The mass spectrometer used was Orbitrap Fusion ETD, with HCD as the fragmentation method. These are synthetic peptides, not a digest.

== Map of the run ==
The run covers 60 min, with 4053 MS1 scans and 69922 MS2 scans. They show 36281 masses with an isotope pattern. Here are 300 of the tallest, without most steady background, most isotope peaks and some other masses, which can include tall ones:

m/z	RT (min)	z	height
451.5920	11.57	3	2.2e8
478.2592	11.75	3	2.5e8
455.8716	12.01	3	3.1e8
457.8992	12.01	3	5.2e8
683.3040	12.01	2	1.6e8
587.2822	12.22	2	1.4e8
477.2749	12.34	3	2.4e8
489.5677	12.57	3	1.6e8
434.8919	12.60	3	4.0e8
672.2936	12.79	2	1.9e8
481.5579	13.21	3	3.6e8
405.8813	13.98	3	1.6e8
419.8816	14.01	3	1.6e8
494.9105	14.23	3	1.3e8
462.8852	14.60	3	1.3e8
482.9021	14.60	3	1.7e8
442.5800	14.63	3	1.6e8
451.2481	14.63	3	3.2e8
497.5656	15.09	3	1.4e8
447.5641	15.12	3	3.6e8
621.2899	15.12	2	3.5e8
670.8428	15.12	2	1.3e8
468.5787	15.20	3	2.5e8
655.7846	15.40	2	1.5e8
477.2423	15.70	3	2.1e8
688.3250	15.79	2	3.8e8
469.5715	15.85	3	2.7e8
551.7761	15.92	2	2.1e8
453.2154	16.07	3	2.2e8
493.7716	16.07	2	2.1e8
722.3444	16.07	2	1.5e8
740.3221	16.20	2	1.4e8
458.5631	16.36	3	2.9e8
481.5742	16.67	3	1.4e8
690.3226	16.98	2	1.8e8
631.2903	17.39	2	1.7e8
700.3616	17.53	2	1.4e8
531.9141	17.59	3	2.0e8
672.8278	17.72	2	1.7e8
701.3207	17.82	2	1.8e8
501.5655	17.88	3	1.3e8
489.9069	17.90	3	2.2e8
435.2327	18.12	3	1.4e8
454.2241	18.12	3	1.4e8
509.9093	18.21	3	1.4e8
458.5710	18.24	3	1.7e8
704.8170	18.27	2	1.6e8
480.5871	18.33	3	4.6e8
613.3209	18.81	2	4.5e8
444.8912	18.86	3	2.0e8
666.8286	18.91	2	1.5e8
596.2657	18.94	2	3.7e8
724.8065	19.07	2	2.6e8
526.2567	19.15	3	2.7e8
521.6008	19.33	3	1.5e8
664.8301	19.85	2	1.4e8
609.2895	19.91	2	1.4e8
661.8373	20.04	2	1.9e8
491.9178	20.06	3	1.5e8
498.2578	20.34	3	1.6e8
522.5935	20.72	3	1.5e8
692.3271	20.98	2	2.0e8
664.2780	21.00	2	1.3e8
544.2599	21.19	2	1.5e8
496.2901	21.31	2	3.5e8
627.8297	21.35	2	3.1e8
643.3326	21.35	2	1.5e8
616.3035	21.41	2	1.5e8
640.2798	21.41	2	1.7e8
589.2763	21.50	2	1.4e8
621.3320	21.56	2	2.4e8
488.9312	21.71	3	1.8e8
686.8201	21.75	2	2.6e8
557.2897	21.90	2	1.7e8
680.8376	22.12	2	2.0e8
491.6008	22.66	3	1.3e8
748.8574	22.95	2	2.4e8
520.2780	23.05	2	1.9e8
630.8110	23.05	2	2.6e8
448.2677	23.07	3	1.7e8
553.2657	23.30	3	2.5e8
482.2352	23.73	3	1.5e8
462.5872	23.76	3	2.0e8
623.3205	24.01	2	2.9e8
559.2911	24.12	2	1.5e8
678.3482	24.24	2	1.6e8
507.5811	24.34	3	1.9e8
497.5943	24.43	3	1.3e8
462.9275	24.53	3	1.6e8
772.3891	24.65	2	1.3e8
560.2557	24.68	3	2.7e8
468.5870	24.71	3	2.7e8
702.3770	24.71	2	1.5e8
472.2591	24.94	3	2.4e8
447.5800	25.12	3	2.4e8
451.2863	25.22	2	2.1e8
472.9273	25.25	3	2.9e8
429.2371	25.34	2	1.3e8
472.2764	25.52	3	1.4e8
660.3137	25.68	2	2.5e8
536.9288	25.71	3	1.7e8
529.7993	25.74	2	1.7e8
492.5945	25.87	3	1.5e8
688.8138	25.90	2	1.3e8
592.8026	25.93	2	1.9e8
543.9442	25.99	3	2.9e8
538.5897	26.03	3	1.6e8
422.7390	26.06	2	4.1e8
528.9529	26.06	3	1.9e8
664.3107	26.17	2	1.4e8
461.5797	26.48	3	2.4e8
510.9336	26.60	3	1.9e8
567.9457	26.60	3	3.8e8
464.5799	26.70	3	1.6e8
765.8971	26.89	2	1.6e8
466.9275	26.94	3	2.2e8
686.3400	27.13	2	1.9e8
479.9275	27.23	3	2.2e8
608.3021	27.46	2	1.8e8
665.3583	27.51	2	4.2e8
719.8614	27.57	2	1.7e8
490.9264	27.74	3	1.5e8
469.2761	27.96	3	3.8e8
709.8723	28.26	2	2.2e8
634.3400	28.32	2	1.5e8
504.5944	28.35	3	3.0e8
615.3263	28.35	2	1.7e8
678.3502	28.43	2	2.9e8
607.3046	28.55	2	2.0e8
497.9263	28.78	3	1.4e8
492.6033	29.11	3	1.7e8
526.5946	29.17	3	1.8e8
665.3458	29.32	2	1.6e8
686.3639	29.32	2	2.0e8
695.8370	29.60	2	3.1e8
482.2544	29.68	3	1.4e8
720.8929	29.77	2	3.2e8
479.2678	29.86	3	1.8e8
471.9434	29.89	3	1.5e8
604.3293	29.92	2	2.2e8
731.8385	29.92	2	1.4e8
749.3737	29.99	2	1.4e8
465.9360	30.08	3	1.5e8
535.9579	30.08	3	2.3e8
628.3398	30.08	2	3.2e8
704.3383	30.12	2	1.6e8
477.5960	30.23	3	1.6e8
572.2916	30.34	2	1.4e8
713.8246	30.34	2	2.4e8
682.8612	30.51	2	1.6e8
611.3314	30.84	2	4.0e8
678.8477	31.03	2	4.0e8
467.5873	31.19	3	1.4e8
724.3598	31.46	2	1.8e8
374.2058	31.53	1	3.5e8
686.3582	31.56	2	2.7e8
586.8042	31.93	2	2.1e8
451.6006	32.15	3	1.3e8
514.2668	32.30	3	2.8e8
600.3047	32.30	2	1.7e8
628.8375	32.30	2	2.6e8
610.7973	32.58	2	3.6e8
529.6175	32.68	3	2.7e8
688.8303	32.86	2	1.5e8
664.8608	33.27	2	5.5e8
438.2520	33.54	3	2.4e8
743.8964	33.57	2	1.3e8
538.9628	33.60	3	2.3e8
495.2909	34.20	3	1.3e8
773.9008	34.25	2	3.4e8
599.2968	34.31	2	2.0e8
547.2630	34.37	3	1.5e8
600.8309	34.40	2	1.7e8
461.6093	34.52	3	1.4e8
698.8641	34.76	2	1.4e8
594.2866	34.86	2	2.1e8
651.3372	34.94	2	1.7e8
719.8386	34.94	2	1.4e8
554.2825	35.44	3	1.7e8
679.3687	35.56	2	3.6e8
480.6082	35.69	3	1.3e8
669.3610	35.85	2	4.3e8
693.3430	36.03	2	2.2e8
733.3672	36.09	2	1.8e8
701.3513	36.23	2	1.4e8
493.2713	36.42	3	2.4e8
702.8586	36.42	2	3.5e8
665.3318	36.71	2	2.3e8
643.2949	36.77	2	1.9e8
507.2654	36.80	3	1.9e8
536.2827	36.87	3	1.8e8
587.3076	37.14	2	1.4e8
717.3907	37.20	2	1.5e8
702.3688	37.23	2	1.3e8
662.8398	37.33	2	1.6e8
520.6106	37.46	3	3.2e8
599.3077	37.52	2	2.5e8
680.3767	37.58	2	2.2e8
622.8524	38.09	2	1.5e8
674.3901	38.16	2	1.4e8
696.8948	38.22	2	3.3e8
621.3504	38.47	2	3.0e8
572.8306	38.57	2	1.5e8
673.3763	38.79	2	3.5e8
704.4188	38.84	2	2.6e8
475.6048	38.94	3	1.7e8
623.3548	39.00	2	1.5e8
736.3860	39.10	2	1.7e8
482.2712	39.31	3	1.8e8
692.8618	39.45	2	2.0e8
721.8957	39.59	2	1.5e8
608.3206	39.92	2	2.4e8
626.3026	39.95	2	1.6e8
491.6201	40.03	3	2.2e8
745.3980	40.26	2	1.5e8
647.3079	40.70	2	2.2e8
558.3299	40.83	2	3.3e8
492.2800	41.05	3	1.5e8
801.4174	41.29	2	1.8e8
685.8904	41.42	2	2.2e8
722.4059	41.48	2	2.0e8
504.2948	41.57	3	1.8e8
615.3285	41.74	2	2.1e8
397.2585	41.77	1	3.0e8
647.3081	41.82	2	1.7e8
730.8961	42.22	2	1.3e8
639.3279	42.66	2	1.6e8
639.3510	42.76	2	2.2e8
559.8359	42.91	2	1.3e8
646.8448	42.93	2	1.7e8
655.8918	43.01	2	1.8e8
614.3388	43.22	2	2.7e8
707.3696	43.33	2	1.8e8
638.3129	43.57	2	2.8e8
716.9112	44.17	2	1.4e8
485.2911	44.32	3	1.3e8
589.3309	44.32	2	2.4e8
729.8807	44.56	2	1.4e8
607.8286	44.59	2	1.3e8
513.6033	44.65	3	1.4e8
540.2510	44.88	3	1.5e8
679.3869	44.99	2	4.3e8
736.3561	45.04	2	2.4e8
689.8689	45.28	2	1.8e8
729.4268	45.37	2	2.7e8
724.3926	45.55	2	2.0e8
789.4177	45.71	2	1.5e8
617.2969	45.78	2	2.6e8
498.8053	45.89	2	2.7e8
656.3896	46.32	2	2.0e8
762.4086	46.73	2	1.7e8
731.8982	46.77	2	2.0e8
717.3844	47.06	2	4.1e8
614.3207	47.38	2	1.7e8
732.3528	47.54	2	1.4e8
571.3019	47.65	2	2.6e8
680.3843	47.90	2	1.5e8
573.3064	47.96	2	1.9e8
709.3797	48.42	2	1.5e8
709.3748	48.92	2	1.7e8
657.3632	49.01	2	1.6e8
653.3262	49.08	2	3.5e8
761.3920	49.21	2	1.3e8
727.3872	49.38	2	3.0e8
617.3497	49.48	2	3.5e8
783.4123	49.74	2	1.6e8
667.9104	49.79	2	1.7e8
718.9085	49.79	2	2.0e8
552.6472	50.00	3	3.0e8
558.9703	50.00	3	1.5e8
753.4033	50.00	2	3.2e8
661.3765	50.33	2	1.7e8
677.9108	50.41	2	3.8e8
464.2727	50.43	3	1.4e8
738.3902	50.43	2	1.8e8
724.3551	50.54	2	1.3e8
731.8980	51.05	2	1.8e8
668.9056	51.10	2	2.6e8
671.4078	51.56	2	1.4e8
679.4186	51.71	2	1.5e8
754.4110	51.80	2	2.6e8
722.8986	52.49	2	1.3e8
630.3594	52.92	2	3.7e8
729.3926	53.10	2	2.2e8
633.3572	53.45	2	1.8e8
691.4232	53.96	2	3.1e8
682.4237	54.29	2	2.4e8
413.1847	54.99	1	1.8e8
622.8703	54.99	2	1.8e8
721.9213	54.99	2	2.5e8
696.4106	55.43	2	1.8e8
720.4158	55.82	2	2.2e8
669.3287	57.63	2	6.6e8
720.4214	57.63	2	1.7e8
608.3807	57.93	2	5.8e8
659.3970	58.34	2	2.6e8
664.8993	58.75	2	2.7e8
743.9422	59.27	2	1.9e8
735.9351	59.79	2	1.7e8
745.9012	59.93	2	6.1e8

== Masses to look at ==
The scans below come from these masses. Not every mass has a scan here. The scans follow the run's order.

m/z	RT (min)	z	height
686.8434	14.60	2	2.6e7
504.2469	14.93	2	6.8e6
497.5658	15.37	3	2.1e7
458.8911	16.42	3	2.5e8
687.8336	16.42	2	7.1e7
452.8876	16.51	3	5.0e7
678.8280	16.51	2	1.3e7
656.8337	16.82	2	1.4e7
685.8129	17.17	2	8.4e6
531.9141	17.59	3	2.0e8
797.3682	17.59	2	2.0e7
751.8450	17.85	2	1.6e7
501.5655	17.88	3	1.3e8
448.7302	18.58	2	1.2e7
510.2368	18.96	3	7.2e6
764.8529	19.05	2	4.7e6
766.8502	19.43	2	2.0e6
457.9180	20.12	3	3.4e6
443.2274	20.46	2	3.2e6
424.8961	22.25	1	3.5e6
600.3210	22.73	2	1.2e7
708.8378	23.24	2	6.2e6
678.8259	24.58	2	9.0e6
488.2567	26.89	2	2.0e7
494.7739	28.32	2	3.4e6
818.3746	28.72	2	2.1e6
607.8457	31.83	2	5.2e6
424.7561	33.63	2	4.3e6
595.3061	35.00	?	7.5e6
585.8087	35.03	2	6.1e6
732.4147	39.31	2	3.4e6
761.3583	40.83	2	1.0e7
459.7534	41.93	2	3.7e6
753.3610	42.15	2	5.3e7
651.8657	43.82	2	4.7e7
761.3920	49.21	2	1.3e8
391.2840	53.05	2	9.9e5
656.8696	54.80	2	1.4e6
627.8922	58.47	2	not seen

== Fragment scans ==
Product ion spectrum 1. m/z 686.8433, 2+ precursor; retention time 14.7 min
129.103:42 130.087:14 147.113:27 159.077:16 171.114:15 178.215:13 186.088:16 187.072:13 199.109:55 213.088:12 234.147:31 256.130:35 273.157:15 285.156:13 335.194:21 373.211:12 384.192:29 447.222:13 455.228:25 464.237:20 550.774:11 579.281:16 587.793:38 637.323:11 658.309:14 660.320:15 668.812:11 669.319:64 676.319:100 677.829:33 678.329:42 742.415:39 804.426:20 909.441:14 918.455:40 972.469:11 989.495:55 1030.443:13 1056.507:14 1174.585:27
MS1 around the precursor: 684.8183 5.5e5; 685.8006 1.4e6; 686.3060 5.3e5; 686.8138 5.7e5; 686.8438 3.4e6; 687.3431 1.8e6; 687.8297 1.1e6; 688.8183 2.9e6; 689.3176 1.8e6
First choice: [Acetyl]-GVGQANKPDETSK
P(correct): 90%
Annotation: y1 (147.113), y2 (234.147), y3 (335.194), y4 (464.237), y6 (676.319), y7 (804.426), y8 (918.455), y9 (989.495), y11 (1174.585), y11++ (587.793), y12++ (637.323), b2 (199.109), b3 (256.130), b4 (384.192), b5 (455.228), b9 (909.441), y1-H2O (129.103), y1-NH3 (130.087), y6-H2O (658.309), y9-NH3 (972.469), y10-NH3++ (550.774), a2 (171.114), precursor-H2O++ (677.829), precursor-NH3++ (678.329), GQ internal (186.088), PD internal (213.088), VGQ internal (285.156)

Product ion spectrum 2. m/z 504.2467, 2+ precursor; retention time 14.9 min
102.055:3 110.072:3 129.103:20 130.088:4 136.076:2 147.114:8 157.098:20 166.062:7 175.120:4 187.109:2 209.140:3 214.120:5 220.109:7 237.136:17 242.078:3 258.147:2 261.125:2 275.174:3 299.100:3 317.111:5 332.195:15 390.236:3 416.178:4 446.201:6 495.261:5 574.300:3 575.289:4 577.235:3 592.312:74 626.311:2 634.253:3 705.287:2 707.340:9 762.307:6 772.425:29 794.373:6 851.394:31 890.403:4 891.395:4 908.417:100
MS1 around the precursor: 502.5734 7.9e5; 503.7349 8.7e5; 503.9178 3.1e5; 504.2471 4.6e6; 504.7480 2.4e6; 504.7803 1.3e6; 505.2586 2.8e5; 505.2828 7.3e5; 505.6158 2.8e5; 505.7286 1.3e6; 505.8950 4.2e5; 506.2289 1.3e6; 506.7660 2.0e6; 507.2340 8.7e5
First choice: VGGSDPYGQK
P(correct): 99%
Annotation: y1 (147.114), y2 (275.174), y3 (332.195), y4 (495.261), y5 (592.312), y6 (707.340), y7 (794.373), y8 (851.394), y9 (908.417), b2 (157.098), b3 (214.120), b5 (416.178), y1-NH3 (130.088), y2-NH3 (258.147), y5-NH3 (575.289), y9-H2O (890.403), y9-NH3 (891.395), y9-NH3++ (446.201), a2 (129.103), PY internal (261.125), GGSD internal (317.111), Imm-Y (136.076)

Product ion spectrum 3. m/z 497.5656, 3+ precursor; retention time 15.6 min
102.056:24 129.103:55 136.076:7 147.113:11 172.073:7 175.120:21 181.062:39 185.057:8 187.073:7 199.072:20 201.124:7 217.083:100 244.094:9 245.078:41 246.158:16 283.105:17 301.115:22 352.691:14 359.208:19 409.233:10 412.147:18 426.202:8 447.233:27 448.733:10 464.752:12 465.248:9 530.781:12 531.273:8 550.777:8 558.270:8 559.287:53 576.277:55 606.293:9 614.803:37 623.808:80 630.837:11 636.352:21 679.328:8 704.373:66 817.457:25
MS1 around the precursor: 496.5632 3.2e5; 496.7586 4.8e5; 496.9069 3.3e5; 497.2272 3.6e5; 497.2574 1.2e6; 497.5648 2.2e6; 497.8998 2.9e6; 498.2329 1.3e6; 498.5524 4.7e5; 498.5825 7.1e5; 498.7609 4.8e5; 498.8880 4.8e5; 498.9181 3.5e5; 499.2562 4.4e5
First choice: DEEGNEIKESNAR
P(correct): 99%
Annotation: y1 (175.120), y2 (246.158), y4 (447.233), y5 (576.277), y6 (704.373), y6++ (352.691), y7 (817.457), y7++ (409.233), y9++ (530.781), y10++ (559.287), y11++ (623.808), b2 (245.078), y5-H2O (558.270), y8-H2O++ (464.752), y10-NH3++ (550.777), y11-H2O++ (614.803), y12-H2O++ (679.328), a2 (217.083), GN internal (172.073), EG internal (187.073), NE internal (244.094), EGN-H2O internal (283.105), EGN internal (301.115), Imm-E (102.056), y8-H2O++ isotope (465.248)

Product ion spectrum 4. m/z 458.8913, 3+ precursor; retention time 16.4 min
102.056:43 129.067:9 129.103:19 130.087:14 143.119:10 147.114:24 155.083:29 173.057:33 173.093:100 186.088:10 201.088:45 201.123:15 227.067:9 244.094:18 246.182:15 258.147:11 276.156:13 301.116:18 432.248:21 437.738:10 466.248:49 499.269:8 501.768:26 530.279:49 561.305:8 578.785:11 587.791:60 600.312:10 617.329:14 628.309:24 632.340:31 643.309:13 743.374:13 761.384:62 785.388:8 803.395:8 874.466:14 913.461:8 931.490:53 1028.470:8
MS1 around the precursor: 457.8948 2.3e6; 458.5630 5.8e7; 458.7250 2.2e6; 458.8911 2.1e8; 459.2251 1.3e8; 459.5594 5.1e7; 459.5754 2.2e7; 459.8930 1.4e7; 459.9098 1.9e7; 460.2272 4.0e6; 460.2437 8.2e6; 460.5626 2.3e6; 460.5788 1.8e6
First choice: AEDGAGLEAREEK
P(correct): 99%
Annotation: y1 (147.114), y2 (276.156), y4 (561.305), y5 (632.340), y6 (761.384), y7 (874.466), y7++ (437.738), y8 (931.490), y8++ (466.248), y9++ (501.768), y10++ (530.279), y11++ (587.791), b2 (201.088), y1-H2O (129.103), y1-NH3 (130.087), y2-H2O (258.147), y6-H2O (743.374), y11-H2O++ (578.785), y12-H2O++ (643.309), a2 (173.093), GA internal (129.067), DG internal (173.057), GAG internal (186.088), DGA internal (244.094), DGAG internal (301.116), Imm-E (102.056)
Further peaks fit a co-eluting peptide: DLRGGEEGQGEVK/3 at m/z 458.56, with y2 (246.182), y4 (432.248), b5 (499.269), y6 (617.329), b6 (628.309)

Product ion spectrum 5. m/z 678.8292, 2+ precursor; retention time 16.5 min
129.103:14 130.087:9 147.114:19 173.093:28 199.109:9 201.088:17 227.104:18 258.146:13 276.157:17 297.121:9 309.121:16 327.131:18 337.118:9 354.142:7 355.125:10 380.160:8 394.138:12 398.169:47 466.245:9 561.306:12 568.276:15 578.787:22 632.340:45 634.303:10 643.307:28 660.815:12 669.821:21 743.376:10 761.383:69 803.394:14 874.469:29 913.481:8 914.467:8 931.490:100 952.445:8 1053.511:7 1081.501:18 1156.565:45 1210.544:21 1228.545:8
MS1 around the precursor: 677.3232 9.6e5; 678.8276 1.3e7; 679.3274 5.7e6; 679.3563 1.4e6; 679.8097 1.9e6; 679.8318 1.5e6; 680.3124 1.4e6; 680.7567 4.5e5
Against scan 4, this peptide measures about 18.01 Da lighter. Shared peaks include that scan's y1, y2, y4, y5, y6, y7, y8 and y8++. Shifted by that mass, divided by the ion's charge: scan 4's y11++ to 578.787.
First choice: AED[Dehydrated]GAGLEAREEK
P(correct): 90%
Annotation: y1 (147.114), y2 (276.157), y4 (561.306), y5 (632.340), y6 (761.383), y7 (874.469), y8 (931.490), y8++ (466.245), y11 (1156.565), y11++ (578.787), y12++ (643.307), b2 (201.088), b4 (355.125), b10 (952.445), b11 (1081.501), b12 (1210.544), y1-H2O (129.103), y1-NH3 (130.087), y2-H2O (258.146), y6-H2O (743.376), y8-H2O (913.481), y8-NH3 (914.467), y12-H2O++ (634.303), b4-H2O (337.118), a2 (173.093), a4 (327.131), a11 (1053.511), precursor-H2O++ (669.821)

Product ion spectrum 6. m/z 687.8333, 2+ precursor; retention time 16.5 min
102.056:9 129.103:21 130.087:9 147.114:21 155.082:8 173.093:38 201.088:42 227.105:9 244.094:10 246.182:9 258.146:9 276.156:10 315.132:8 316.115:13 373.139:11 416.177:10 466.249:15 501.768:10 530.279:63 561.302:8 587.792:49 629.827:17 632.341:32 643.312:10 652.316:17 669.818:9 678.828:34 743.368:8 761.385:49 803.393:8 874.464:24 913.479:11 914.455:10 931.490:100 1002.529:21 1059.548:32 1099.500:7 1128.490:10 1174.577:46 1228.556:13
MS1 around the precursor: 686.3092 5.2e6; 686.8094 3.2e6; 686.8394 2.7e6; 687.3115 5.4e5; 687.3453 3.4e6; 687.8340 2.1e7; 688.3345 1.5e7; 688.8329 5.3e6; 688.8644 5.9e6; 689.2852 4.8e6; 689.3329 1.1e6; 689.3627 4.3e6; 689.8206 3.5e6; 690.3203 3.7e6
Same neutral mass as scan 4, at another charge and at about the same time. The peaks in common include scan 4's y5, y6, y7, y8, y8++, y9++, y10++ and y11++.
First choice: AEDGAGLEAREEK
P(correct): 99%
Annotation: y1 (147.114), y2 (276.156), y4 (561.302), y5 (632.341), y6 (761.385), y7 (874.464), y8 (931.490), y8++ (466.249), y9 (1002.529), y9++ (501.768), y10 (1059.548), y10++ (530.279), y11 (1174.577), y11++ (587.792), y12++ (652.316), b2 (201.088), b3 (316.115), b4 (373.139), b11 (1099.500), b12 (1228.556), y1-H2O (129.103), y1-NH3 (130.087), y2-H2O (258.146), y6-H2O (743.368), y8-H2O (913.479), y8-NH3 (914.455), y12-H2O++ (643.312), a2 (173.093), precursor-H2O++ (678.828), DGA internal (244.094), Imm-E (102.056)

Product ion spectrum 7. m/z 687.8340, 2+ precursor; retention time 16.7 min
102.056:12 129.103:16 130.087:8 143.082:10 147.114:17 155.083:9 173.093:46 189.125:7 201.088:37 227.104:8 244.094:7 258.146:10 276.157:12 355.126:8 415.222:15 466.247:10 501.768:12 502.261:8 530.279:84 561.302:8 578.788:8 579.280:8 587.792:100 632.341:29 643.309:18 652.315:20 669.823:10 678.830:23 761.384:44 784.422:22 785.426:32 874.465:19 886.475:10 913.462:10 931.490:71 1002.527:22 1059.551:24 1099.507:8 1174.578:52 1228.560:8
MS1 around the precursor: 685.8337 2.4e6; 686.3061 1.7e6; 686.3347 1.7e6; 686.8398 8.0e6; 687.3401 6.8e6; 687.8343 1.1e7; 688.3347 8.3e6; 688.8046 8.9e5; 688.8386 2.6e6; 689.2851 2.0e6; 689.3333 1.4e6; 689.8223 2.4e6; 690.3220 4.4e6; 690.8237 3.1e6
Same neutral mass as scan 4, in a different charge state and at about the same time. The peaks in common include that scan's y5, y6, y7, y8, y8++, y9++, y10++ and y11++.
First choice: AEDGAGLEAREEK
P(correct): 99%
Annotation: y1 (147.114), y2 (276.157), y4 (561.302), y5 (632.341), y6 (761.384), y7 (874.465), y8 (931.490), y8++ (466.247), y9 (1002.527), y9++ (501.768), y10 (1059.551), y10++ (530.279), y11 (1174.578), y11++ (587.792), y12++ (652.315), b2 (201.088), b11 (1099.507), b12 (1228.560), y1-H2O (129.103), y1-NH3 (130.087), y2-H2O (258.146), y11-H2O++ (578.788), y11-NH3++ (579.280), y12-H2O++ (643.309), b4-H2O (355.126), a2 (173.093), precursor-H2O++ (678.830), DGA internal (244.094), Imm-E (102.056)

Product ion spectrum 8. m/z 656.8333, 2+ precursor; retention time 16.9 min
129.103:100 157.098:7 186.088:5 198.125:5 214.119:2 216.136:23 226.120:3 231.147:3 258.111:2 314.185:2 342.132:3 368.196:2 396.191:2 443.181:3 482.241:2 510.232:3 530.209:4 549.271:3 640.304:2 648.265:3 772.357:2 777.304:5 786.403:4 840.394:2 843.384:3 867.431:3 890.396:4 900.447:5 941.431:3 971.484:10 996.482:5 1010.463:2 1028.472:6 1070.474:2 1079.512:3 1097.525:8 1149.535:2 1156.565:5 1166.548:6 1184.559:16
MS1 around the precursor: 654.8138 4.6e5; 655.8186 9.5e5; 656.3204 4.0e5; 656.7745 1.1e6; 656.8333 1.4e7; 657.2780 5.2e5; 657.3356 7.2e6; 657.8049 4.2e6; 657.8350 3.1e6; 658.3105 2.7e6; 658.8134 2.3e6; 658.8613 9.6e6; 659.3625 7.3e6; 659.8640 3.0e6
First choice: GVGQANKPDETS[Dehydrated]K
P(correct): 80%
Annotation: y2 (216.136), y7 (786.403), y8 (900.447), y9 (971.484), y11 (1156.565), b2 (157.098), b3 (214.119), b9 (867.431), b10 (996.482), b11 (1097.525), b11++ (549.271), b12 (1166.548), y2-H2O (198.125), b5-NH3 (396.191), b6-NH3 (510.232), b8-NH3++ (368.196), b11-H2O (1079.512), a2 (129.103), GQ internal (186.088), ANK internal (314.185), PDE internal (342.132), PDET internal (443.181)

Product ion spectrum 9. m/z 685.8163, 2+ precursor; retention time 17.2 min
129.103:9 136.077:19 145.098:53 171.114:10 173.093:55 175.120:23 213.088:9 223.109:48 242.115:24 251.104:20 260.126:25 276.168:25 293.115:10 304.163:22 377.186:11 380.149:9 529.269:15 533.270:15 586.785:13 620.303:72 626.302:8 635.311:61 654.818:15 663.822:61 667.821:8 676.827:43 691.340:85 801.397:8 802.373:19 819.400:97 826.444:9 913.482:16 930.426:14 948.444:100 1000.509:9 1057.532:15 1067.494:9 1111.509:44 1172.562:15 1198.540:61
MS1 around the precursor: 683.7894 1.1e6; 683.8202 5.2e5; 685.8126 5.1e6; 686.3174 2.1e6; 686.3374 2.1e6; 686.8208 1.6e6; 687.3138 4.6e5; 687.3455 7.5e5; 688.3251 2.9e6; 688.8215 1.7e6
First choice: TASYEQASQETR
P(correct): 99%
Annotation: y1 (175.120), y2 (276.168), y4 (533.270), y5 (620.303), y6 (691.340), y7 (819.400), y8 (948.444), y9 (1111.509), y10 (1198.540), b2 (173.093), b3 (260.126), y7-H2O (801.397), y7-NH3 (802.373), y8-H2O (930.426), b3-H2O (242.115), a2 (145.098), SY-CO internal (223.109), SY internal (251.104), YE internal (293.115), SYE internal (380.149), Imm-Y (136.077)

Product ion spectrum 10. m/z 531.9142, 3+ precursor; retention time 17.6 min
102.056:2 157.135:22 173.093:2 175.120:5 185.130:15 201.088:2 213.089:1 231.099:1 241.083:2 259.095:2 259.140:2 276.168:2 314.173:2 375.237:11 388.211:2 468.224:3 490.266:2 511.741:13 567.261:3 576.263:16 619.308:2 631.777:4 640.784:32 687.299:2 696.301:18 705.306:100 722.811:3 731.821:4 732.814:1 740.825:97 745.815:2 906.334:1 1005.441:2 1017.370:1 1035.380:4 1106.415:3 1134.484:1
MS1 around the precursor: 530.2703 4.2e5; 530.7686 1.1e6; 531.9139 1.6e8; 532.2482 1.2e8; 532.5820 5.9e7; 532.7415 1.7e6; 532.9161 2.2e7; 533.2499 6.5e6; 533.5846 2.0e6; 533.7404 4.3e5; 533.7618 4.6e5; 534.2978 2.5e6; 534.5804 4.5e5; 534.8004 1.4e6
First choice: LAEEESC[Carbamidomethyl]REDVTR
P(correct): 99%
Annotation: y1 (175.120), y2 (276.168), y3 (375.237), y4 (490.266), y5 (619.308), y6++ (388.211), y7++ (468.224), y8++ (511.741), y9++ (576.263), y10++ (640.784), y11++ (705.306), y12++ (740.825), b2 (185.130), b3 (314.173), y2-NH3 (259.140), y8-NH3 (1005.441), y9-NH3 (1134.484), y9-H2O++ (567.261), y10-H2O++ (631.777), y11-H2O++ (696.301), y12-H2O++ (731.821), a2 (157.135), AE-CO internal (173.093), AE internal (201.088), EE-CO internal (231.099), EE-H2O internal (241.083), EE internal (259.095), Imm-E (102.056)

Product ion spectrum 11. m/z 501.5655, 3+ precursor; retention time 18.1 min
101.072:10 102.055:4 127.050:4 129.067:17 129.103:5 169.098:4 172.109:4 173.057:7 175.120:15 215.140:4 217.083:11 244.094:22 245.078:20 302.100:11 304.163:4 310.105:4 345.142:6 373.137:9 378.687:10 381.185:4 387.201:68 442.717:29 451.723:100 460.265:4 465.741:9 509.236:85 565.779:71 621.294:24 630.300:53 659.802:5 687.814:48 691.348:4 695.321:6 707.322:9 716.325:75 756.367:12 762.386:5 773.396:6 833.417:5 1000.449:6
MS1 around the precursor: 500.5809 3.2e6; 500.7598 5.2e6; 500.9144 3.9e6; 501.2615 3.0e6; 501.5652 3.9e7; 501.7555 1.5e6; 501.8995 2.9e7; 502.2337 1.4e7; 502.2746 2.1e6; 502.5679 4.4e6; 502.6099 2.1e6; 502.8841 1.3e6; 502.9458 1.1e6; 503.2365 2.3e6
First choice: AGDEIDEPSERER
P(correct): 99%
Annotation: y1 (175.120), y2 (304.163), y3 (460.265), y6 (773.396), y6++ (387.201), y7++ (451.723), y8++ (509.236), y9++ (565.779), y10++ (630.300), y11++ (687.814), y12++ (716.325), b2 (129.067), b3 (244.094), b4 (373.137), y6-NH3 (756.367), y6-NH3++ (378.687), y7-H2O++ (442.717), y10-H2O++ (621.294), y12-H2O++ (707.322), a2 (101.072), a4 (345.142), GD internal (173.057), SE internal (217.083), DE internal (245.078), GDE internal (302.100), Imm-E (102.055)

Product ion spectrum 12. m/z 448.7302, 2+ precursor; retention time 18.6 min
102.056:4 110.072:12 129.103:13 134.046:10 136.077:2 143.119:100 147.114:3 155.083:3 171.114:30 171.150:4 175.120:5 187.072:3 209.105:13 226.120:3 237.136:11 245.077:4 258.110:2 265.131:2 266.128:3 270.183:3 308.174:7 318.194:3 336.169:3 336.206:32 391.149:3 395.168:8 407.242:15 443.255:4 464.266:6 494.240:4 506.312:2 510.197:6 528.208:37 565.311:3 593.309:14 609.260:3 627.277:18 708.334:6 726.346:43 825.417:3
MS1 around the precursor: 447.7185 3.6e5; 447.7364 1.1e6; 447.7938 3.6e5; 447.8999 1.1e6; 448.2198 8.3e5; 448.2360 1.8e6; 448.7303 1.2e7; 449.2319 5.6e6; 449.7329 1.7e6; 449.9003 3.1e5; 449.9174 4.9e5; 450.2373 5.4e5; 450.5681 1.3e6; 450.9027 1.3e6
First choice: AVVVHAGED
P(correct): 99%
Annotation: y1 (134.046), y4 (391.149), y5 (528.208), y6 (627.277), y7 (726.346), y8 (825.417), b2 (171.114), b3 (270.183), b5 (506.312), y2-H2O (245.077), y5-H2O (510.197), y7-H2O (708.334), a2 (143.119), GE internal (187.072), HA internal (209.105), VH internal (237.136), AGE internal (258.110), HAG internal (266.128), VHA internal (308.174), VVH internal (336.206), HAGE internal (395.168), VVHA internal (407.242), Imm-E (102.056), Imm-H (110.072)

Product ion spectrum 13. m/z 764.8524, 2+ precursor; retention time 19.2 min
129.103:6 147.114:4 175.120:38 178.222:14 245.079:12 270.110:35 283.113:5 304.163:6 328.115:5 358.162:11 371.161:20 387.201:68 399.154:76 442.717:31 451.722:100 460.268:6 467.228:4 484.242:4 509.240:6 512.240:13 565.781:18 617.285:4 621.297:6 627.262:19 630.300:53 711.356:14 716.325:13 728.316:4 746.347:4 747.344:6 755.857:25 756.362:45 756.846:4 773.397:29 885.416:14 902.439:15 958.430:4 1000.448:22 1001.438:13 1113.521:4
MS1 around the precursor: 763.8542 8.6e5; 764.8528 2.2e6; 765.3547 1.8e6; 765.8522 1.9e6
Against scan 11, the neutral mass is about 26.02 Da heavier. The peaks in common include scan 11's y3, y6, y6++, y7++, y8++, y9++, y10++ and y12++. Shifted by that mass: that scan's b3 to 270.110, b4 to 399.154.
First choice: [Delta:H(2)C(2)]-AGDEIDEPSERER
P(correct): 90%
Annotation: y1 (175.120), y2 (304.163), y3 (460.268), y6 (773.397), y6++ (387.201), y7 (902.439), y7++ (451.722), y8++ (509.240), y9++ (565.781), y10++ (630.300), y12++ (716.325), b3 (270.110), b4 (399.154), b5 (512.240), b6 (627.262), y7-NH3 (885.416), y7-H2O++ (442.717), y8-NH3 (1000.448), y9-NH3 (1113.521), y10-H2O++ (621.297), a4 (371.161), a5 (484.242), DE internal (245.079), DEI internal (358.162), y8-NH3 isotope (1001.438)

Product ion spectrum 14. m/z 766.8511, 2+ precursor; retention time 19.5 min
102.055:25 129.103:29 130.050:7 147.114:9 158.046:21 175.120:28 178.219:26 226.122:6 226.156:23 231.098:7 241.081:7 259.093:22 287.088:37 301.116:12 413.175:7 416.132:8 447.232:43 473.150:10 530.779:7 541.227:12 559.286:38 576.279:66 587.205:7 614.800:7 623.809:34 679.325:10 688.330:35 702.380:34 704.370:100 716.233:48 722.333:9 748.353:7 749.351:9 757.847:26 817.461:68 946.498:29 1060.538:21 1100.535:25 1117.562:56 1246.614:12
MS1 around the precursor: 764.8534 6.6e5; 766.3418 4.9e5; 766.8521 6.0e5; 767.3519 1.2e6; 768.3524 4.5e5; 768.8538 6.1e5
Compared with scan 3, this peptide measures about 42.01 Da heavier. Shared peaks include that scan's y1, y4, y5, y6, y7, y9++, y10++ and y11++. Shifted by that mass: scan 3's b2 to 287.088.
First choice: [Acetyl]-DEEGNEIKESNAR
P(correct): 90%
Annotation: y1 (175.120), y4 (447.232), y5 (576.279), y6 (704.370), y7 (817.461), y8 (946.498), y9 (1060.538), y9++ (530.779), y10 (1117.562), y10++ (559.286), y11 (1246.614), y11++ (623.809), y12++ (688.330), b1 (158.046), b2 (287.088), b3 (416.132), b4 (473.150), b5 (587.205), b6 (716.233), y10-NH3 (1100.535), y11-H2O++ (614.800), y12-H2O++ (679.325), a1 (130.050), a2 (259.093), precursor-H2O++ (757.847), EGN internal (301.116), Imm-E (102.055)

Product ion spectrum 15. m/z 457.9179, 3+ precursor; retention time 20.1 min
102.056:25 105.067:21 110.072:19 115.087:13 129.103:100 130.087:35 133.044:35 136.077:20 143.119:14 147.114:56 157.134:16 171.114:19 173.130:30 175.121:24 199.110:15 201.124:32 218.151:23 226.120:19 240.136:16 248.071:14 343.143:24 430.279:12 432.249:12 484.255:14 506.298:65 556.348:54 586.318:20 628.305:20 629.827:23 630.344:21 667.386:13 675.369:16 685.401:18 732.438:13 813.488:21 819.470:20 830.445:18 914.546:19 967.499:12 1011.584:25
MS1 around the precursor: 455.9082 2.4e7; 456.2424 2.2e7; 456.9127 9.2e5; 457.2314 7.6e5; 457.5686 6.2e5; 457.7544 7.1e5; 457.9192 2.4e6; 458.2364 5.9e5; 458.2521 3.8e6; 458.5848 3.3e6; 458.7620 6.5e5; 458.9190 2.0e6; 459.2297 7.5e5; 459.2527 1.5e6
First choice: LSC[Carbamidomethyl]PTKEPQIAK
P(correct): 99%
Annotation: y1 (147.114), y2 (218.151), y5 (556.348), y7 (813.488), y9 (1011.584), y9++ (506.298), y10++ (586.318), y11++ (629.827), b2 (201.124), y1-H2O (129.103), y1-NH3 (130.087), y6-H2O (667.386), b3-H2O (343.143), a2 (173.130), PT-CO internal (171.114), PT internal (199.110), PQ internal (226.120), SC[Carbamidomethyl] internal (248.071), Imm-E (102.056), Imm-C(cam) (133.044)

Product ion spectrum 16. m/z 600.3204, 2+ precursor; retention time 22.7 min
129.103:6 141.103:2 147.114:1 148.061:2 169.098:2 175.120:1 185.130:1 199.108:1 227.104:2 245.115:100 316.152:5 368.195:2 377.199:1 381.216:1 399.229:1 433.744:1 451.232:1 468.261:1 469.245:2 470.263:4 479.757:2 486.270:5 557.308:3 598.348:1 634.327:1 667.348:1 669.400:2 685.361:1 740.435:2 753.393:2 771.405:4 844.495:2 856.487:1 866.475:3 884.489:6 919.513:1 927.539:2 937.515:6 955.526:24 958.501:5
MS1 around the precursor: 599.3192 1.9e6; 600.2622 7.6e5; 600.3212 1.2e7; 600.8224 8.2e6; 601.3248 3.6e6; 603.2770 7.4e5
First choice: KAASQPTSLAPE
P(correct): 90%
Annotation: y1 (148.061), y2 (245.115), y3 (316.152), b5 (486.270), b8 (771.405), b9 (884.489), b10 (955.526), y2-H2O (227.104), b5-H2O (468.261), b5-NH3 (469.245), b7-NH3 (667.348), b8-H2O (753.393), b8-H2O++ (377.199), b9-H2O (866.475), b9-H2O++ (433.744), b10-H2O (937.515), a9 (856.487), a10 (927.539), AP-CO internal (141.103), AP internal (169.098), LA internal (185.130), PT internal (199.108), PTSL internal (399.229), PTSLA internal (470.263)

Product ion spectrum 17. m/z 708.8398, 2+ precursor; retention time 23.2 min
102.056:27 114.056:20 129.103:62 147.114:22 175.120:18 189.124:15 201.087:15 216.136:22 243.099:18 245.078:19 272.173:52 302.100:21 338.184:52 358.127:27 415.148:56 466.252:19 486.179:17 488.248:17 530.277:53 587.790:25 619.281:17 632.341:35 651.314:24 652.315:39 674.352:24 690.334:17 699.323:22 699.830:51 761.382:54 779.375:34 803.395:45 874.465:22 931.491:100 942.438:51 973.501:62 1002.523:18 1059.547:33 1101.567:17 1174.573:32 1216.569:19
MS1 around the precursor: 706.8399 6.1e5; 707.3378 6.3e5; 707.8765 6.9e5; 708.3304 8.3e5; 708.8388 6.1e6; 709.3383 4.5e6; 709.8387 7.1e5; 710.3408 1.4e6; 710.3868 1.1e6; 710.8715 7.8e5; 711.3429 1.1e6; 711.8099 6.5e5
Relative to scan 7, this peptide measures about 42.01 Da heavier. Recurring here: scan 7's y8, y8++, y9, y10, y10++, y11, y11++ and y12++. Shifted by that mass: scan 7's b2 to 243.099.
First choice: [Acetyl]-AEDGAGLEAREEK
P(correct): 90%
Annotation: y1 (147.114), y5 (632.341), y6 (761.382), y7 (874.465), y8 (931.491), y8++ (466.252), y9 (1002.523), y10 (1059.547), y10++ (530.277), y11 (1174.573), y11++ (587.790), y12++ (652.315), b1 (114.056), b2 (243.099), b3 (358.127), b4 (415.148), b5 (486.179), y1-H2O (129.103), precursor-H2O++ (699.830), EA internal (201.087), ED internal (245.078), EDG internal (302.100), Imm-E (102.056)

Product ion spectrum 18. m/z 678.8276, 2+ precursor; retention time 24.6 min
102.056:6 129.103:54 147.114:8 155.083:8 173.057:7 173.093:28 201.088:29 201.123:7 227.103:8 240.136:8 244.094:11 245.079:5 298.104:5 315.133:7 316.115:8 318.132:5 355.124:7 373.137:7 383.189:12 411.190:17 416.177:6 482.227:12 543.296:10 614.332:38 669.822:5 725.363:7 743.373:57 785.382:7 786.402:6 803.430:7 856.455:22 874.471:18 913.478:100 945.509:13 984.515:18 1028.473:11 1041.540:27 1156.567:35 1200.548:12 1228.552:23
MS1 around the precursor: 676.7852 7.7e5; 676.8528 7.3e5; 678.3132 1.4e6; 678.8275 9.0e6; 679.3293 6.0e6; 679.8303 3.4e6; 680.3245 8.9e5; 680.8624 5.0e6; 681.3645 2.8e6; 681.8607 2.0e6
Same precursor as scan 5, but 8 min later. A modification may sit on another residue here, which would move the fragments between the two sites. The peaks in common include that scan's b2, y1 and y11.
First choice: AEDGAGLEAREE[Dehydrated]K
P(correct): 75%
Close rivals: AEDGAGLEARE[Dehydrated]EK, 10%
The fragments leave the site open.
Annotation (best match): y1 (147.114), y4 (543.296), y5 (614.332), y6 (743.373), y7 (856.455), y8 (913.478), y9 (984.515), y10 (1041.540), y11 (1156.567), b2 (201.088), b3 (316.115), b4 (373.137), y1-H2O (129.103), y2-H2O (240.136), y6-H2O (725.363), b3-H2O (298.104), b4-H2O (355.124), a2 (173.093), precursor-H2O++ (669.822), DG internal (173.057), DGA internal (244.094), ED internal (245.079), Imm-E (102.056)

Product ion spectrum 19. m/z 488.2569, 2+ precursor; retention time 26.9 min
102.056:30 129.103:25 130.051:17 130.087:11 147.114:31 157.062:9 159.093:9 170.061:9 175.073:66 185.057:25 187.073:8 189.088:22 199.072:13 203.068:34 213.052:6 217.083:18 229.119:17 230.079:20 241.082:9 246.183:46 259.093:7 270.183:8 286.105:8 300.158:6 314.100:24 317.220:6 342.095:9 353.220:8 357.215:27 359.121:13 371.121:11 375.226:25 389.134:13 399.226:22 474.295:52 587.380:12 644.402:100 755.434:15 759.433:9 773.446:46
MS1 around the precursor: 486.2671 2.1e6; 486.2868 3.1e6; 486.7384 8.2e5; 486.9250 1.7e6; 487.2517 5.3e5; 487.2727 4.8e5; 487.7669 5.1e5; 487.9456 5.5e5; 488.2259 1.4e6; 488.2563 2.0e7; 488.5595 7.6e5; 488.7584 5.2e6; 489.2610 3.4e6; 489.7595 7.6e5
First choice: DSEGIVEVK
P(correct): 99%
Annotation: y1 (147.114), y2 (246.183), y3 (375.226), y4 (474.295), y5 (587.380), y6 (644.402), y7 (773.446), b2 (203.068), b4 (389.134), y1-H2O (129.103), y1-NH3 (130.087), y3-H2O (357.215), y7-H2O (755.434), b2-H2O (185.057), b3-H2O (314.100), b4-H2O (371.121), a2 (175.073), EG internal (187.073), SE-CO internal (189.088), SE-H2O internal (199.072), SE internal (217.083), VE internal (229.119), GIV internal (270.183), EGI internal (300.158), EGIV internal (399.226), Imm-E (102.056)

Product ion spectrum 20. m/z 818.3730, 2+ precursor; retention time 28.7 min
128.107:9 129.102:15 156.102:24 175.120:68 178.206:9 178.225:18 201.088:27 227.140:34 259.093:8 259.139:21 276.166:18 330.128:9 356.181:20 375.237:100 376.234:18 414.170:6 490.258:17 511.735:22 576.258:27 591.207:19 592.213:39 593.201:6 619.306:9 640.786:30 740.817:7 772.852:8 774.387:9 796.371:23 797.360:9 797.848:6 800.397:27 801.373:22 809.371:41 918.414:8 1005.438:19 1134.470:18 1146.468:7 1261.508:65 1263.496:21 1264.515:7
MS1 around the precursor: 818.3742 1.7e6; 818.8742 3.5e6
Against scan 10, this peptide measures about 42.01 Da heavier. Shared peaks include that scan's y2, y3, y4, y5, y8++, y9++, y10++ and y12++. Moved by the same mass: that scan's b2 to 227.140, b3 to 356.181.
First choice: [Acetyl]-LAEEESC[Carbamidomethyl]REDVTR
P(correct): 90%
Annotation: y1 (175.120), y2 (276.166), y3 (375.237), y4 (490.258), y5 (619.306), y8++ (511.735), y9++ (576.258), y10++ (640.786), y12++ (740.817), b1 (156.102), b2 (227.140), b3 (356.181), b9 (1146.468), b10 (1261.508), y2-NH3 (259.139), y7-NH3 (918.414), y8-NH3 (1005.438), y9-NH3 (1134.470), y10-NH3 (1263.496), a1 (128.107), precursor-H2O++ (809.371), AE internal (201.088), EE internal (259.093), AEE internal (330.128), y3 isotope (376.234), y10-NH3 isotope (1264.515)

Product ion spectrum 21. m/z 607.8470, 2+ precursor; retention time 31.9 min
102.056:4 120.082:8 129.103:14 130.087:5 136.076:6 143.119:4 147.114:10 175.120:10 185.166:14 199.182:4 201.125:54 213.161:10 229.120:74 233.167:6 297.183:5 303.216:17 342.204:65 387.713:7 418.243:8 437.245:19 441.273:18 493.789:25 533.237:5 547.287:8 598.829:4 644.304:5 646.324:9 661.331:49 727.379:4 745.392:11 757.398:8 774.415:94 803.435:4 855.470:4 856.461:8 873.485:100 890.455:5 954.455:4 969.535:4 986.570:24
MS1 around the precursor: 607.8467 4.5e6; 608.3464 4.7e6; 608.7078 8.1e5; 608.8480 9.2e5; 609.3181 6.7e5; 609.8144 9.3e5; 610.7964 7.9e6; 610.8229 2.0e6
First choice: DLIVINEDRK
P(correct): 99%
Annotation: y1 (147.114), y2 (303.216), y3 (418.243), y4 (547.287), y5 (661.331), y6 (774.415), y6++ (387.713), y7 (873.485), y7++ (437.245), y8 (986.570), y8++ (493.789), b2 (229.120), b3 (342.204), b4 (441.273), y1-H2O (129.103), y1-NH3 (130.087), y5-NH3 (644.304), y7-H2O (855.470), y7-NH3 (856.461), y8-NH3 (969.535), a2 (201.125), IV-CO internal (185.166), IV internal (213.161), Imm-E (102.056)

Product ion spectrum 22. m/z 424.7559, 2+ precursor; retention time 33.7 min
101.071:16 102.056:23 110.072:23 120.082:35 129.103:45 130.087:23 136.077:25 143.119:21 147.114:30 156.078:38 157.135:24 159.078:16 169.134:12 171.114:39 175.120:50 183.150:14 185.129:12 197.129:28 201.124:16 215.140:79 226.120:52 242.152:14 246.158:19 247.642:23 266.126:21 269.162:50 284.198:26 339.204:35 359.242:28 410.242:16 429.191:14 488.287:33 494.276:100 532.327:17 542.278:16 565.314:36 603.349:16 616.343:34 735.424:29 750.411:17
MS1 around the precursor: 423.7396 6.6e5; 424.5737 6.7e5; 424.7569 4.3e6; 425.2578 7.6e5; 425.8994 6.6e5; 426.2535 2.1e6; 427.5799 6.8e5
First choice: LGLAPQIH
P(correct): 99%
Annotation: y1 (156.078), y2 (269.162), y4 (494.276), y4++ (247.642), y5 (565.314), y7 (735.424), b2 (171.114), b3 (284.198), a2 (143.119), GLA internal (242.152), PQI internal (339.204), LAPQ internal (410.242), Imm-Q (101.071), Imm-H (110.072)

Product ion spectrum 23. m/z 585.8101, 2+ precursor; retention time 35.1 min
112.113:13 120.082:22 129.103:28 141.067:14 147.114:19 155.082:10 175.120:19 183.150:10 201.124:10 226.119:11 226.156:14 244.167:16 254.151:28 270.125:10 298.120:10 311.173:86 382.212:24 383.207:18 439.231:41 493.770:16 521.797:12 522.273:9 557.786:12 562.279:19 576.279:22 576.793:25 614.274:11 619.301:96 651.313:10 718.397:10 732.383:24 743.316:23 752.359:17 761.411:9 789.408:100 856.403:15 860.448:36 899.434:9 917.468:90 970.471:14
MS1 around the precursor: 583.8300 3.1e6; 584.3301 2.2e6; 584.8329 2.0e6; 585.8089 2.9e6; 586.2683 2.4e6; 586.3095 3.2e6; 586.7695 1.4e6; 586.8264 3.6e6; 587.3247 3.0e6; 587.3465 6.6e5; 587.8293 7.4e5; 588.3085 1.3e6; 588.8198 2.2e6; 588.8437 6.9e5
First choice: [Delta:H(2)C(2)]-GGIGAGLGGGLC[Carbamidomethyl]R
P(correct): 90%
Annotation: y1 (175.120), y5 (562.279), y6 (619.301), y7 (732.383), y8 (789.408), y9 (860.448), y10 (917.468), b2 (141.067), b3 (254.151), b4 (311.173), b5 (382.212), b6 (439.231), a3 (226.156)

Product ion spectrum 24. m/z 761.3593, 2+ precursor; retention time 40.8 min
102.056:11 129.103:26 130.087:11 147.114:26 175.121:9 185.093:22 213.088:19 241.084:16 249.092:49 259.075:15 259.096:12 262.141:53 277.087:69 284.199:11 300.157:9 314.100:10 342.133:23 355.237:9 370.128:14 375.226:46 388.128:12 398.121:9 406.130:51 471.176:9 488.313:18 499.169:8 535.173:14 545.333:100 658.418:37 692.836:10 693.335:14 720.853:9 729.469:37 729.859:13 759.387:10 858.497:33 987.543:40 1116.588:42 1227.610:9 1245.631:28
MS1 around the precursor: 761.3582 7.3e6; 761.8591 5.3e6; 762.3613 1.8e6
First choice: M[Oxidation]EEEEEAIGLLDK
P(correct): 99%
Annotation: y1 (147.114), y2 (262.141), y3 (375.226), y4 (488.313), y5 (545.333), y6 (658.418), y8 (858.497), y9 (987.543), y10 (1116.588), y11 (1245.631), b2 (277.087), b3 (406.130), b4 (535.173), y1-H2O (129.103), y1-NH3 (130.087), y11-H2O (1227.610), b2-CH4SO (213.088), b2-H2O (259.075), b3-CH4SO (342.133), b4-CH4SO (471.176), a2 (249.092), EE-H2O internal (241.084), EE internal (259.096), IGL internal (284.199), AIGL internal (355.237), Imm-E (102.056)

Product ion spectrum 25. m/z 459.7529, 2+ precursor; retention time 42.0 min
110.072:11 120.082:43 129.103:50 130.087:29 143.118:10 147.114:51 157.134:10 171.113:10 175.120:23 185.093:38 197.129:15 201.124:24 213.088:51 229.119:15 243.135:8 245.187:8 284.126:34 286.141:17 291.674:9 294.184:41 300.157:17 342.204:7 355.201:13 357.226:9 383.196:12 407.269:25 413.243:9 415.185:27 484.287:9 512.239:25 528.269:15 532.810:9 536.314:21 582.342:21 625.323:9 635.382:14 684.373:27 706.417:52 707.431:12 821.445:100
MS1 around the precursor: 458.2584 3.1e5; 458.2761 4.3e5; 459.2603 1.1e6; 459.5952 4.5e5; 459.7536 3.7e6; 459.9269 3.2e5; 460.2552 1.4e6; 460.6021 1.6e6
First choice: PDAVELFK
P(correct): 99%
Annotation: y1 (147.114), y2 (294.184), y3 (407.269), y4 (536.314), y5 (635.382), y6 (706.417), y7 (821.445), b2 (213.088), b3 (284.126), b4 (383.196), b5 (512.239), b6 (625.323), y1-H2O (129.103), y1-NH3 (130.087), a2 (185.093), a4 (355.201), AV-CO internal (143.118), AV internal (171.113), VE-CO internal (201.124), VE internal (229.119), EL internal (243.135), DAV internal (286.141), AVE internal (300.157), VEL internal (342.204), AVEL internal (413.243), DAVE internal (415.185), Imm-F (120.082), y6 isotope (707.431)

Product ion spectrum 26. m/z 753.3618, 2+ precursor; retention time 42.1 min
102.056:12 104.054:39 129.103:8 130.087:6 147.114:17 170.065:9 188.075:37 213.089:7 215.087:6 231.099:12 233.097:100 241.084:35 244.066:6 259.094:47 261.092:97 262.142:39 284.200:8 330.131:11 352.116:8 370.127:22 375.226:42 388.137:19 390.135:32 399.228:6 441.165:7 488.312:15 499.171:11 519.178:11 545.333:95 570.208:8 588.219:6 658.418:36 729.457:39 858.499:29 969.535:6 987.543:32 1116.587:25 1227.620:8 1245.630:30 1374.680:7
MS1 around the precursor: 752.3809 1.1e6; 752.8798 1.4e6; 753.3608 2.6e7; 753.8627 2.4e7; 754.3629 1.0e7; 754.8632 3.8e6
Against scan 24, this peptide measures about 15.99 Da lighter. Shared peaks include that scan's y3, y4, y5, y6, y8, y9, y10 and y11. Shifted by that mass: that scan's b2 to 261.092, b3 to 390.135, b4 to 519.178.
First choice: MEEEEEAIGLLDK
P(correct): 99%
Annotation: y1 (147.114), y2 (262.142), y3 (375.226), y4 (488.312), y5 (545.333), y6 (658.418), y7 (729.457), y8 (858.499), y9 (987.543), y10 (1116.587), y11 (1245.630), y12 (1374.680), b2 (261.092), b3 (390.135), b4 (519.178), y1-H2O (129.103), y1-NH3 (130.087), y9-H2O (969.535), y11-H2O (1227.620), a2 (233.097), EE-CO internal (231.099), EE-H2O internal (241.084), EE internal (259.094), IGL internal (284.200), EEA internal (330.131), EEE-H2O internal (370.127), EEE internal (388.137), GLLD internal (399.228), Imm-E (102.056), Imm-M (104.054)

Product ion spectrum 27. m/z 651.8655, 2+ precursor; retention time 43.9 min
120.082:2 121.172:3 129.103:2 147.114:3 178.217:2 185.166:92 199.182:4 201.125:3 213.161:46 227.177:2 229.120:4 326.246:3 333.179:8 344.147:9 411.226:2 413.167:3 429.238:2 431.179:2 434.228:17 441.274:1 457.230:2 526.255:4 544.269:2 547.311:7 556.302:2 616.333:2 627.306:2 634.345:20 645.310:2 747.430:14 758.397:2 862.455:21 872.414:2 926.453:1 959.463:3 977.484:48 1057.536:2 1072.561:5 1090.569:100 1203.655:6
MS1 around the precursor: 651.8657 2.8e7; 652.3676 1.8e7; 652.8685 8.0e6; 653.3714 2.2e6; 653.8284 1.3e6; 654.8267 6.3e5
First choice: VILDDLSLTGEK
P(correct): 99%
Annotation: y1 (147.114), y3 (333.179), y4 (434.228), y5 (547.311), y6 (634.345), y7 (747.430), y8 (862.455), y9 (977.484), y10 (1090.569), y11 (1203.655), b2 (213.161), b3 (326.246), b4 (441.274), b5 (556.302), y1-H2O (129.103), y6-H2O (616.333), y10-H2O (1072.561), a2 (185.166), IL-CO internal (199.182), LS internal (201.125), IL internal (227.177), LD internal (229.120), LDD internal (344.147), DLSL internal (429.238), DDLS internal (431.179), ILDD internal (457.230)

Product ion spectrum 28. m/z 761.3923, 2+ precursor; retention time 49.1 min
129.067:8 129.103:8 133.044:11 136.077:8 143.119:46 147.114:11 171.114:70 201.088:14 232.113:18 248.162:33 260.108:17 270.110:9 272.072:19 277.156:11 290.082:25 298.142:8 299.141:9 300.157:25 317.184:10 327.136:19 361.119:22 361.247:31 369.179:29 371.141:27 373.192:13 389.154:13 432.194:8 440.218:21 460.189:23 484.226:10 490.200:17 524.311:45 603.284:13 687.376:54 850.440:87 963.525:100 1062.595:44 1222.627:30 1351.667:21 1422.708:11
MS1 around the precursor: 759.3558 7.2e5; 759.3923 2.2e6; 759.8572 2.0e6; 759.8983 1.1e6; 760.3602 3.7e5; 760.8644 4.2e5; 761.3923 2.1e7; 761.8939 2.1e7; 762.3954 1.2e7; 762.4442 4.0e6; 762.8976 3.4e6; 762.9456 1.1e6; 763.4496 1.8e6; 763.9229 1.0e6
First choice: VAEC[Carbamidomethyl]VLYYYLTK
P(correct): 99%
Annotation: y1 (147.114), y2 (248.162), y3 (361.247), y4 (524.311), y5 (687.376), y6 (850.440), y7 (963.525), y8 (1062.595), y9 (1222.627), y10 (1351.667), y11 (1422.708), b2 (171.114), b3 (300.157), b4 (460.189), y1-H2O (129.103), a2 (143.119), a4 (432.194), AE internal (201.088), C[Carbamidomethyl]V-CO internal (232.113), C[Carbamidomethyl]V internal (260.108), EC[Carbamidomethyl]-H2O internal (272.072), LY internal (277.156), EC[Carbamidomethyl] internal (290.082), YY-CO internal (299.141), YY internal (327.136), AEC[Carbamidomethyl] internal (361.119), EC[Carbamidomethyl]V-H2O internal (371.141), C[Carbamidomethyl]VL internal (373.192), EC[Carbamidomethyl]V internal (389.154), LYY internal (440.218), YYY internal (490.200), LYYY internal (603.284), Imm-C(cam) (133.044), Imm-Y (136.077)

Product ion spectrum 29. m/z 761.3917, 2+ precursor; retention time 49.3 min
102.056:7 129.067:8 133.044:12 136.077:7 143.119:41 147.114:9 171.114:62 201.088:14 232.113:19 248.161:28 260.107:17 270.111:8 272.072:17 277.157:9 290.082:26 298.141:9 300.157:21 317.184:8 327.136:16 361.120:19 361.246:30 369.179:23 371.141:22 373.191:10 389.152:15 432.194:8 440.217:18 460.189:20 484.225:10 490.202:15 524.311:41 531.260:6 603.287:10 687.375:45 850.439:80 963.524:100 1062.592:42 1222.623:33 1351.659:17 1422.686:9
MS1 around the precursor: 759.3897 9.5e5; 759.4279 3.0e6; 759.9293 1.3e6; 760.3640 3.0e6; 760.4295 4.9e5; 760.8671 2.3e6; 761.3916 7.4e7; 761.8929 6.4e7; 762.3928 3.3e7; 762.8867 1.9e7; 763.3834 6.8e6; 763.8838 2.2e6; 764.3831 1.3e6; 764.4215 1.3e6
Same precursor as scan 28 and at about the same time. The peaks in common include that scan's y3, y4, y5, y6, y7, y8, y9 and y10.
First choice: VAEC[Carbamidomethyl]VLYYYLTK
P(correct): 99%
Annotation: y1 (147.114), y2 (248.161), y3 (361.246), y4 (524.311), y5 (687.375), y6 (850.439), y7 (963.524), y8 (1062.592), y9 (1222.623), y10 (1351.659), b2 (171.114), b3 (300.157), b4 (460.189), a2 (143.119), a4 (432.194), AE internal (201.088), C[Carbamidomethyl]V-CO internal (232.113), C[Carbamidomethyl]V internal (260.107), EC[Carbamidomethyl]-H2O internal (272.072), LY internal (277.157), EC[Carbamidomethyl] internal (290.082), YY internal (327.136), AEC[Carbamidomethyl] internal (361.120), EC[Carbamidomethyl]V-H2O internal (371.141), C[Carbamidomethyl]VL internal (373.191), EC[Carbamidomethyl]V internal (389.152), LYY internal (440.217), YYY internal (490.202), LYYY internal (603.287), Imm-E (102.056), Imm-C(cam) (133.044), Imm-Y (136.077)

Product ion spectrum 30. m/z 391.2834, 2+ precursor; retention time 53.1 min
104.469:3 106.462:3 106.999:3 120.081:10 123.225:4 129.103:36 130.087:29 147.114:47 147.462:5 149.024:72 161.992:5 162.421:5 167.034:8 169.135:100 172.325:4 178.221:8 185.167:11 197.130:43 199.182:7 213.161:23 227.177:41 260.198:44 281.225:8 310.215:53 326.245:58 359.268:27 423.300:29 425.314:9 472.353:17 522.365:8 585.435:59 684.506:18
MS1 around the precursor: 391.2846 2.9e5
First choice: PVLLVIK
P(correct): 99%
Annotation: y1 (147.114), y2 (260.198), y3 (359.268), y4 (472.353), y5 (585.435), y6 (684.506), b2 (197.130), b3 (310.215), b4 (423.300), b5 (522.365), y1-H2O (129.103), y1-NH3 (130.087), a2 (169.135), VL-CO internal (185.167), LL-CO internal (199.182), VL internal (213.161), LL internal (227.177), VLL internal (326.245), VLLV internal (425.314)

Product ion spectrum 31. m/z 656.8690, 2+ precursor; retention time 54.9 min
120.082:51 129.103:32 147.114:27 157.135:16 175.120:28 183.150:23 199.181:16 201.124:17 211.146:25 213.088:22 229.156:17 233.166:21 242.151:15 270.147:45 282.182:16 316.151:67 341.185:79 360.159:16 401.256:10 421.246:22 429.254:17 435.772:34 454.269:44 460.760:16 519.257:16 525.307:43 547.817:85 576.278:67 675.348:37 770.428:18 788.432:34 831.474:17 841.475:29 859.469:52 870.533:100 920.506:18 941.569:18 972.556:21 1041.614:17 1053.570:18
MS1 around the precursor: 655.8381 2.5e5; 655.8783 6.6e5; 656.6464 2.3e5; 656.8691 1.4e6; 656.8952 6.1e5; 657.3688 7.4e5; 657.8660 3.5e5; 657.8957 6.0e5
First choice: [Acetyl]-GGLALALVGTQDR
P(correct): 90%
Annotation: y1 (175.120), y4 (519.257), y5 (576.278), y6 (675.348), y7 (788.432), y8 (859.469), y9 (972.556), b3 (270.147), b4 (341.185), b5 (454.269), b6 (525.307), y7-H2O (770.428), a3 (242.151)

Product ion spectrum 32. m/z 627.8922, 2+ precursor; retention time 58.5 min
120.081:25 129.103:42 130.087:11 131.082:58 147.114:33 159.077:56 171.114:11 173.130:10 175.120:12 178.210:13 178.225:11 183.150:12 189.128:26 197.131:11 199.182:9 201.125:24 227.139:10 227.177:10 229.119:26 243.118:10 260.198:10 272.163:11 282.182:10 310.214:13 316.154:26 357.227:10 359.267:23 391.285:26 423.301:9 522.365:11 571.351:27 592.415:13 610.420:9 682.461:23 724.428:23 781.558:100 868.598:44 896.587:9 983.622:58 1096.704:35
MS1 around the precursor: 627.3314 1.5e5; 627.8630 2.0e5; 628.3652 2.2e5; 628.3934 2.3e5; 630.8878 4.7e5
Compared with scan 30, this peptide measures about 473.22 Da heavier. Recurring here: scan 30's y1, y2 and y3.
First choice: ASLDSPVLLVIK
P(correct): 99%
Annotation: y1 (147.114), y2 (260.198), y3 (359.267), y7 (781.558), y7++ (391.285), y8 (868.598), y9 (983.622), y10 (1096.704), b2 (159.077), b3 (272.163), y1-H2O (129.103), y1-NH3 (130.087), a2 (131.082), SL-CO internal (173.130), PV internal (197.131), LL-CO internal (199.182), SL internal (201.125), LL internal (227.177), LD internal (229.119), PVL internal (310.214), SLD internal (316.154), PVLL internal (423.301), PVLLV internal (522.365)

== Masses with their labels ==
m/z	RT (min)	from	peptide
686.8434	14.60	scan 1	[Acetyl]-GVGQANKPDETSK
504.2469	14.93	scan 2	VGGSDPYGQK
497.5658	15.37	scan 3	DEEGNEIKESNAR
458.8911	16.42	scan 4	AEDGAGLEAREEK
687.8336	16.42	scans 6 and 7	AEDGAGLEAREEK
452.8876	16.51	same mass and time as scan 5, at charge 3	AED[Dehydrated]GAGLEAREEK
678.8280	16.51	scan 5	AED[Dehydrated]GAGLEAREEK
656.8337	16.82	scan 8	GVGQANKPDETS[Dehydrated]K (uncertain)
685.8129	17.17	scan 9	TASYEQASQETR
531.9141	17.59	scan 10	LAEEESC[Carbamidomethyl]REDVTR
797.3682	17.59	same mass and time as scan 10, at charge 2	LAEEESC[Carbamidomethyl]REDVTR
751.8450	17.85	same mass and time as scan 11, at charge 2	AGDEIDEPSERER
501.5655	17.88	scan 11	AGDEIDEPSERER
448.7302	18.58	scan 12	AVVVHAGED
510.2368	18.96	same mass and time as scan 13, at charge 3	[Delta:H(2)C(2)]-AGDEIDEPSERER
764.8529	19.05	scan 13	[Delta:H(2)C(2)]-AGDEIDEPSERER
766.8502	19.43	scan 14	[Acetyl]-DEEGNEIKESNAR
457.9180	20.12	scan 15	LSC[Carbamidomethyl]PTKEPQIAK
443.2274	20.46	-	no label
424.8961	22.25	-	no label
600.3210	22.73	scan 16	KAASQPTSLAPE
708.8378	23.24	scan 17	[Acetyl]-AEDGAGLEAREEK
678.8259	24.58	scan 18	AEDGAGLEAREE[Dehydrated]K (site uncertain)
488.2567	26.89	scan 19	DSEGIVEVK
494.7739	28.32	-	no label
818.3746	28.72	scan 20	[Acetyl]-LAEEESC[Carbamidomethyl]REDVTR
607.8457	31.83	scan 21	DLIVINEDRK
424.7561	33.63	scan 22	LGLAPQIH
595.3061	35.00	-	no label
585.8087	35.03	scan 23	[Delta:H(2)C(2)]-GGIGAGLGGGLC[Carbamidomethyl]R
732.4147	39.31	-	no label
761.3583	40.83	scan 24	M[Oxidation]EEEEEAIGLLDK
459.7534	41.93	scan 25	PDAVELFK
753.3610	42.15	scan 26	MEEEEEAIGLLDK
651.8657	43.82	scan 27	VILDDLSLTGEK
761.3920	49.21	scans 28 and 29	VAEC[Carbamidomethyl]VLYYYLTK
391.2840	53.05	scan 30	PVLLVIK
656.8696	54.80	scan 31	[Acetyl]-GGLALALVGTQDR
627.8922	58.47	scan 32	ASLDSPVLLVIK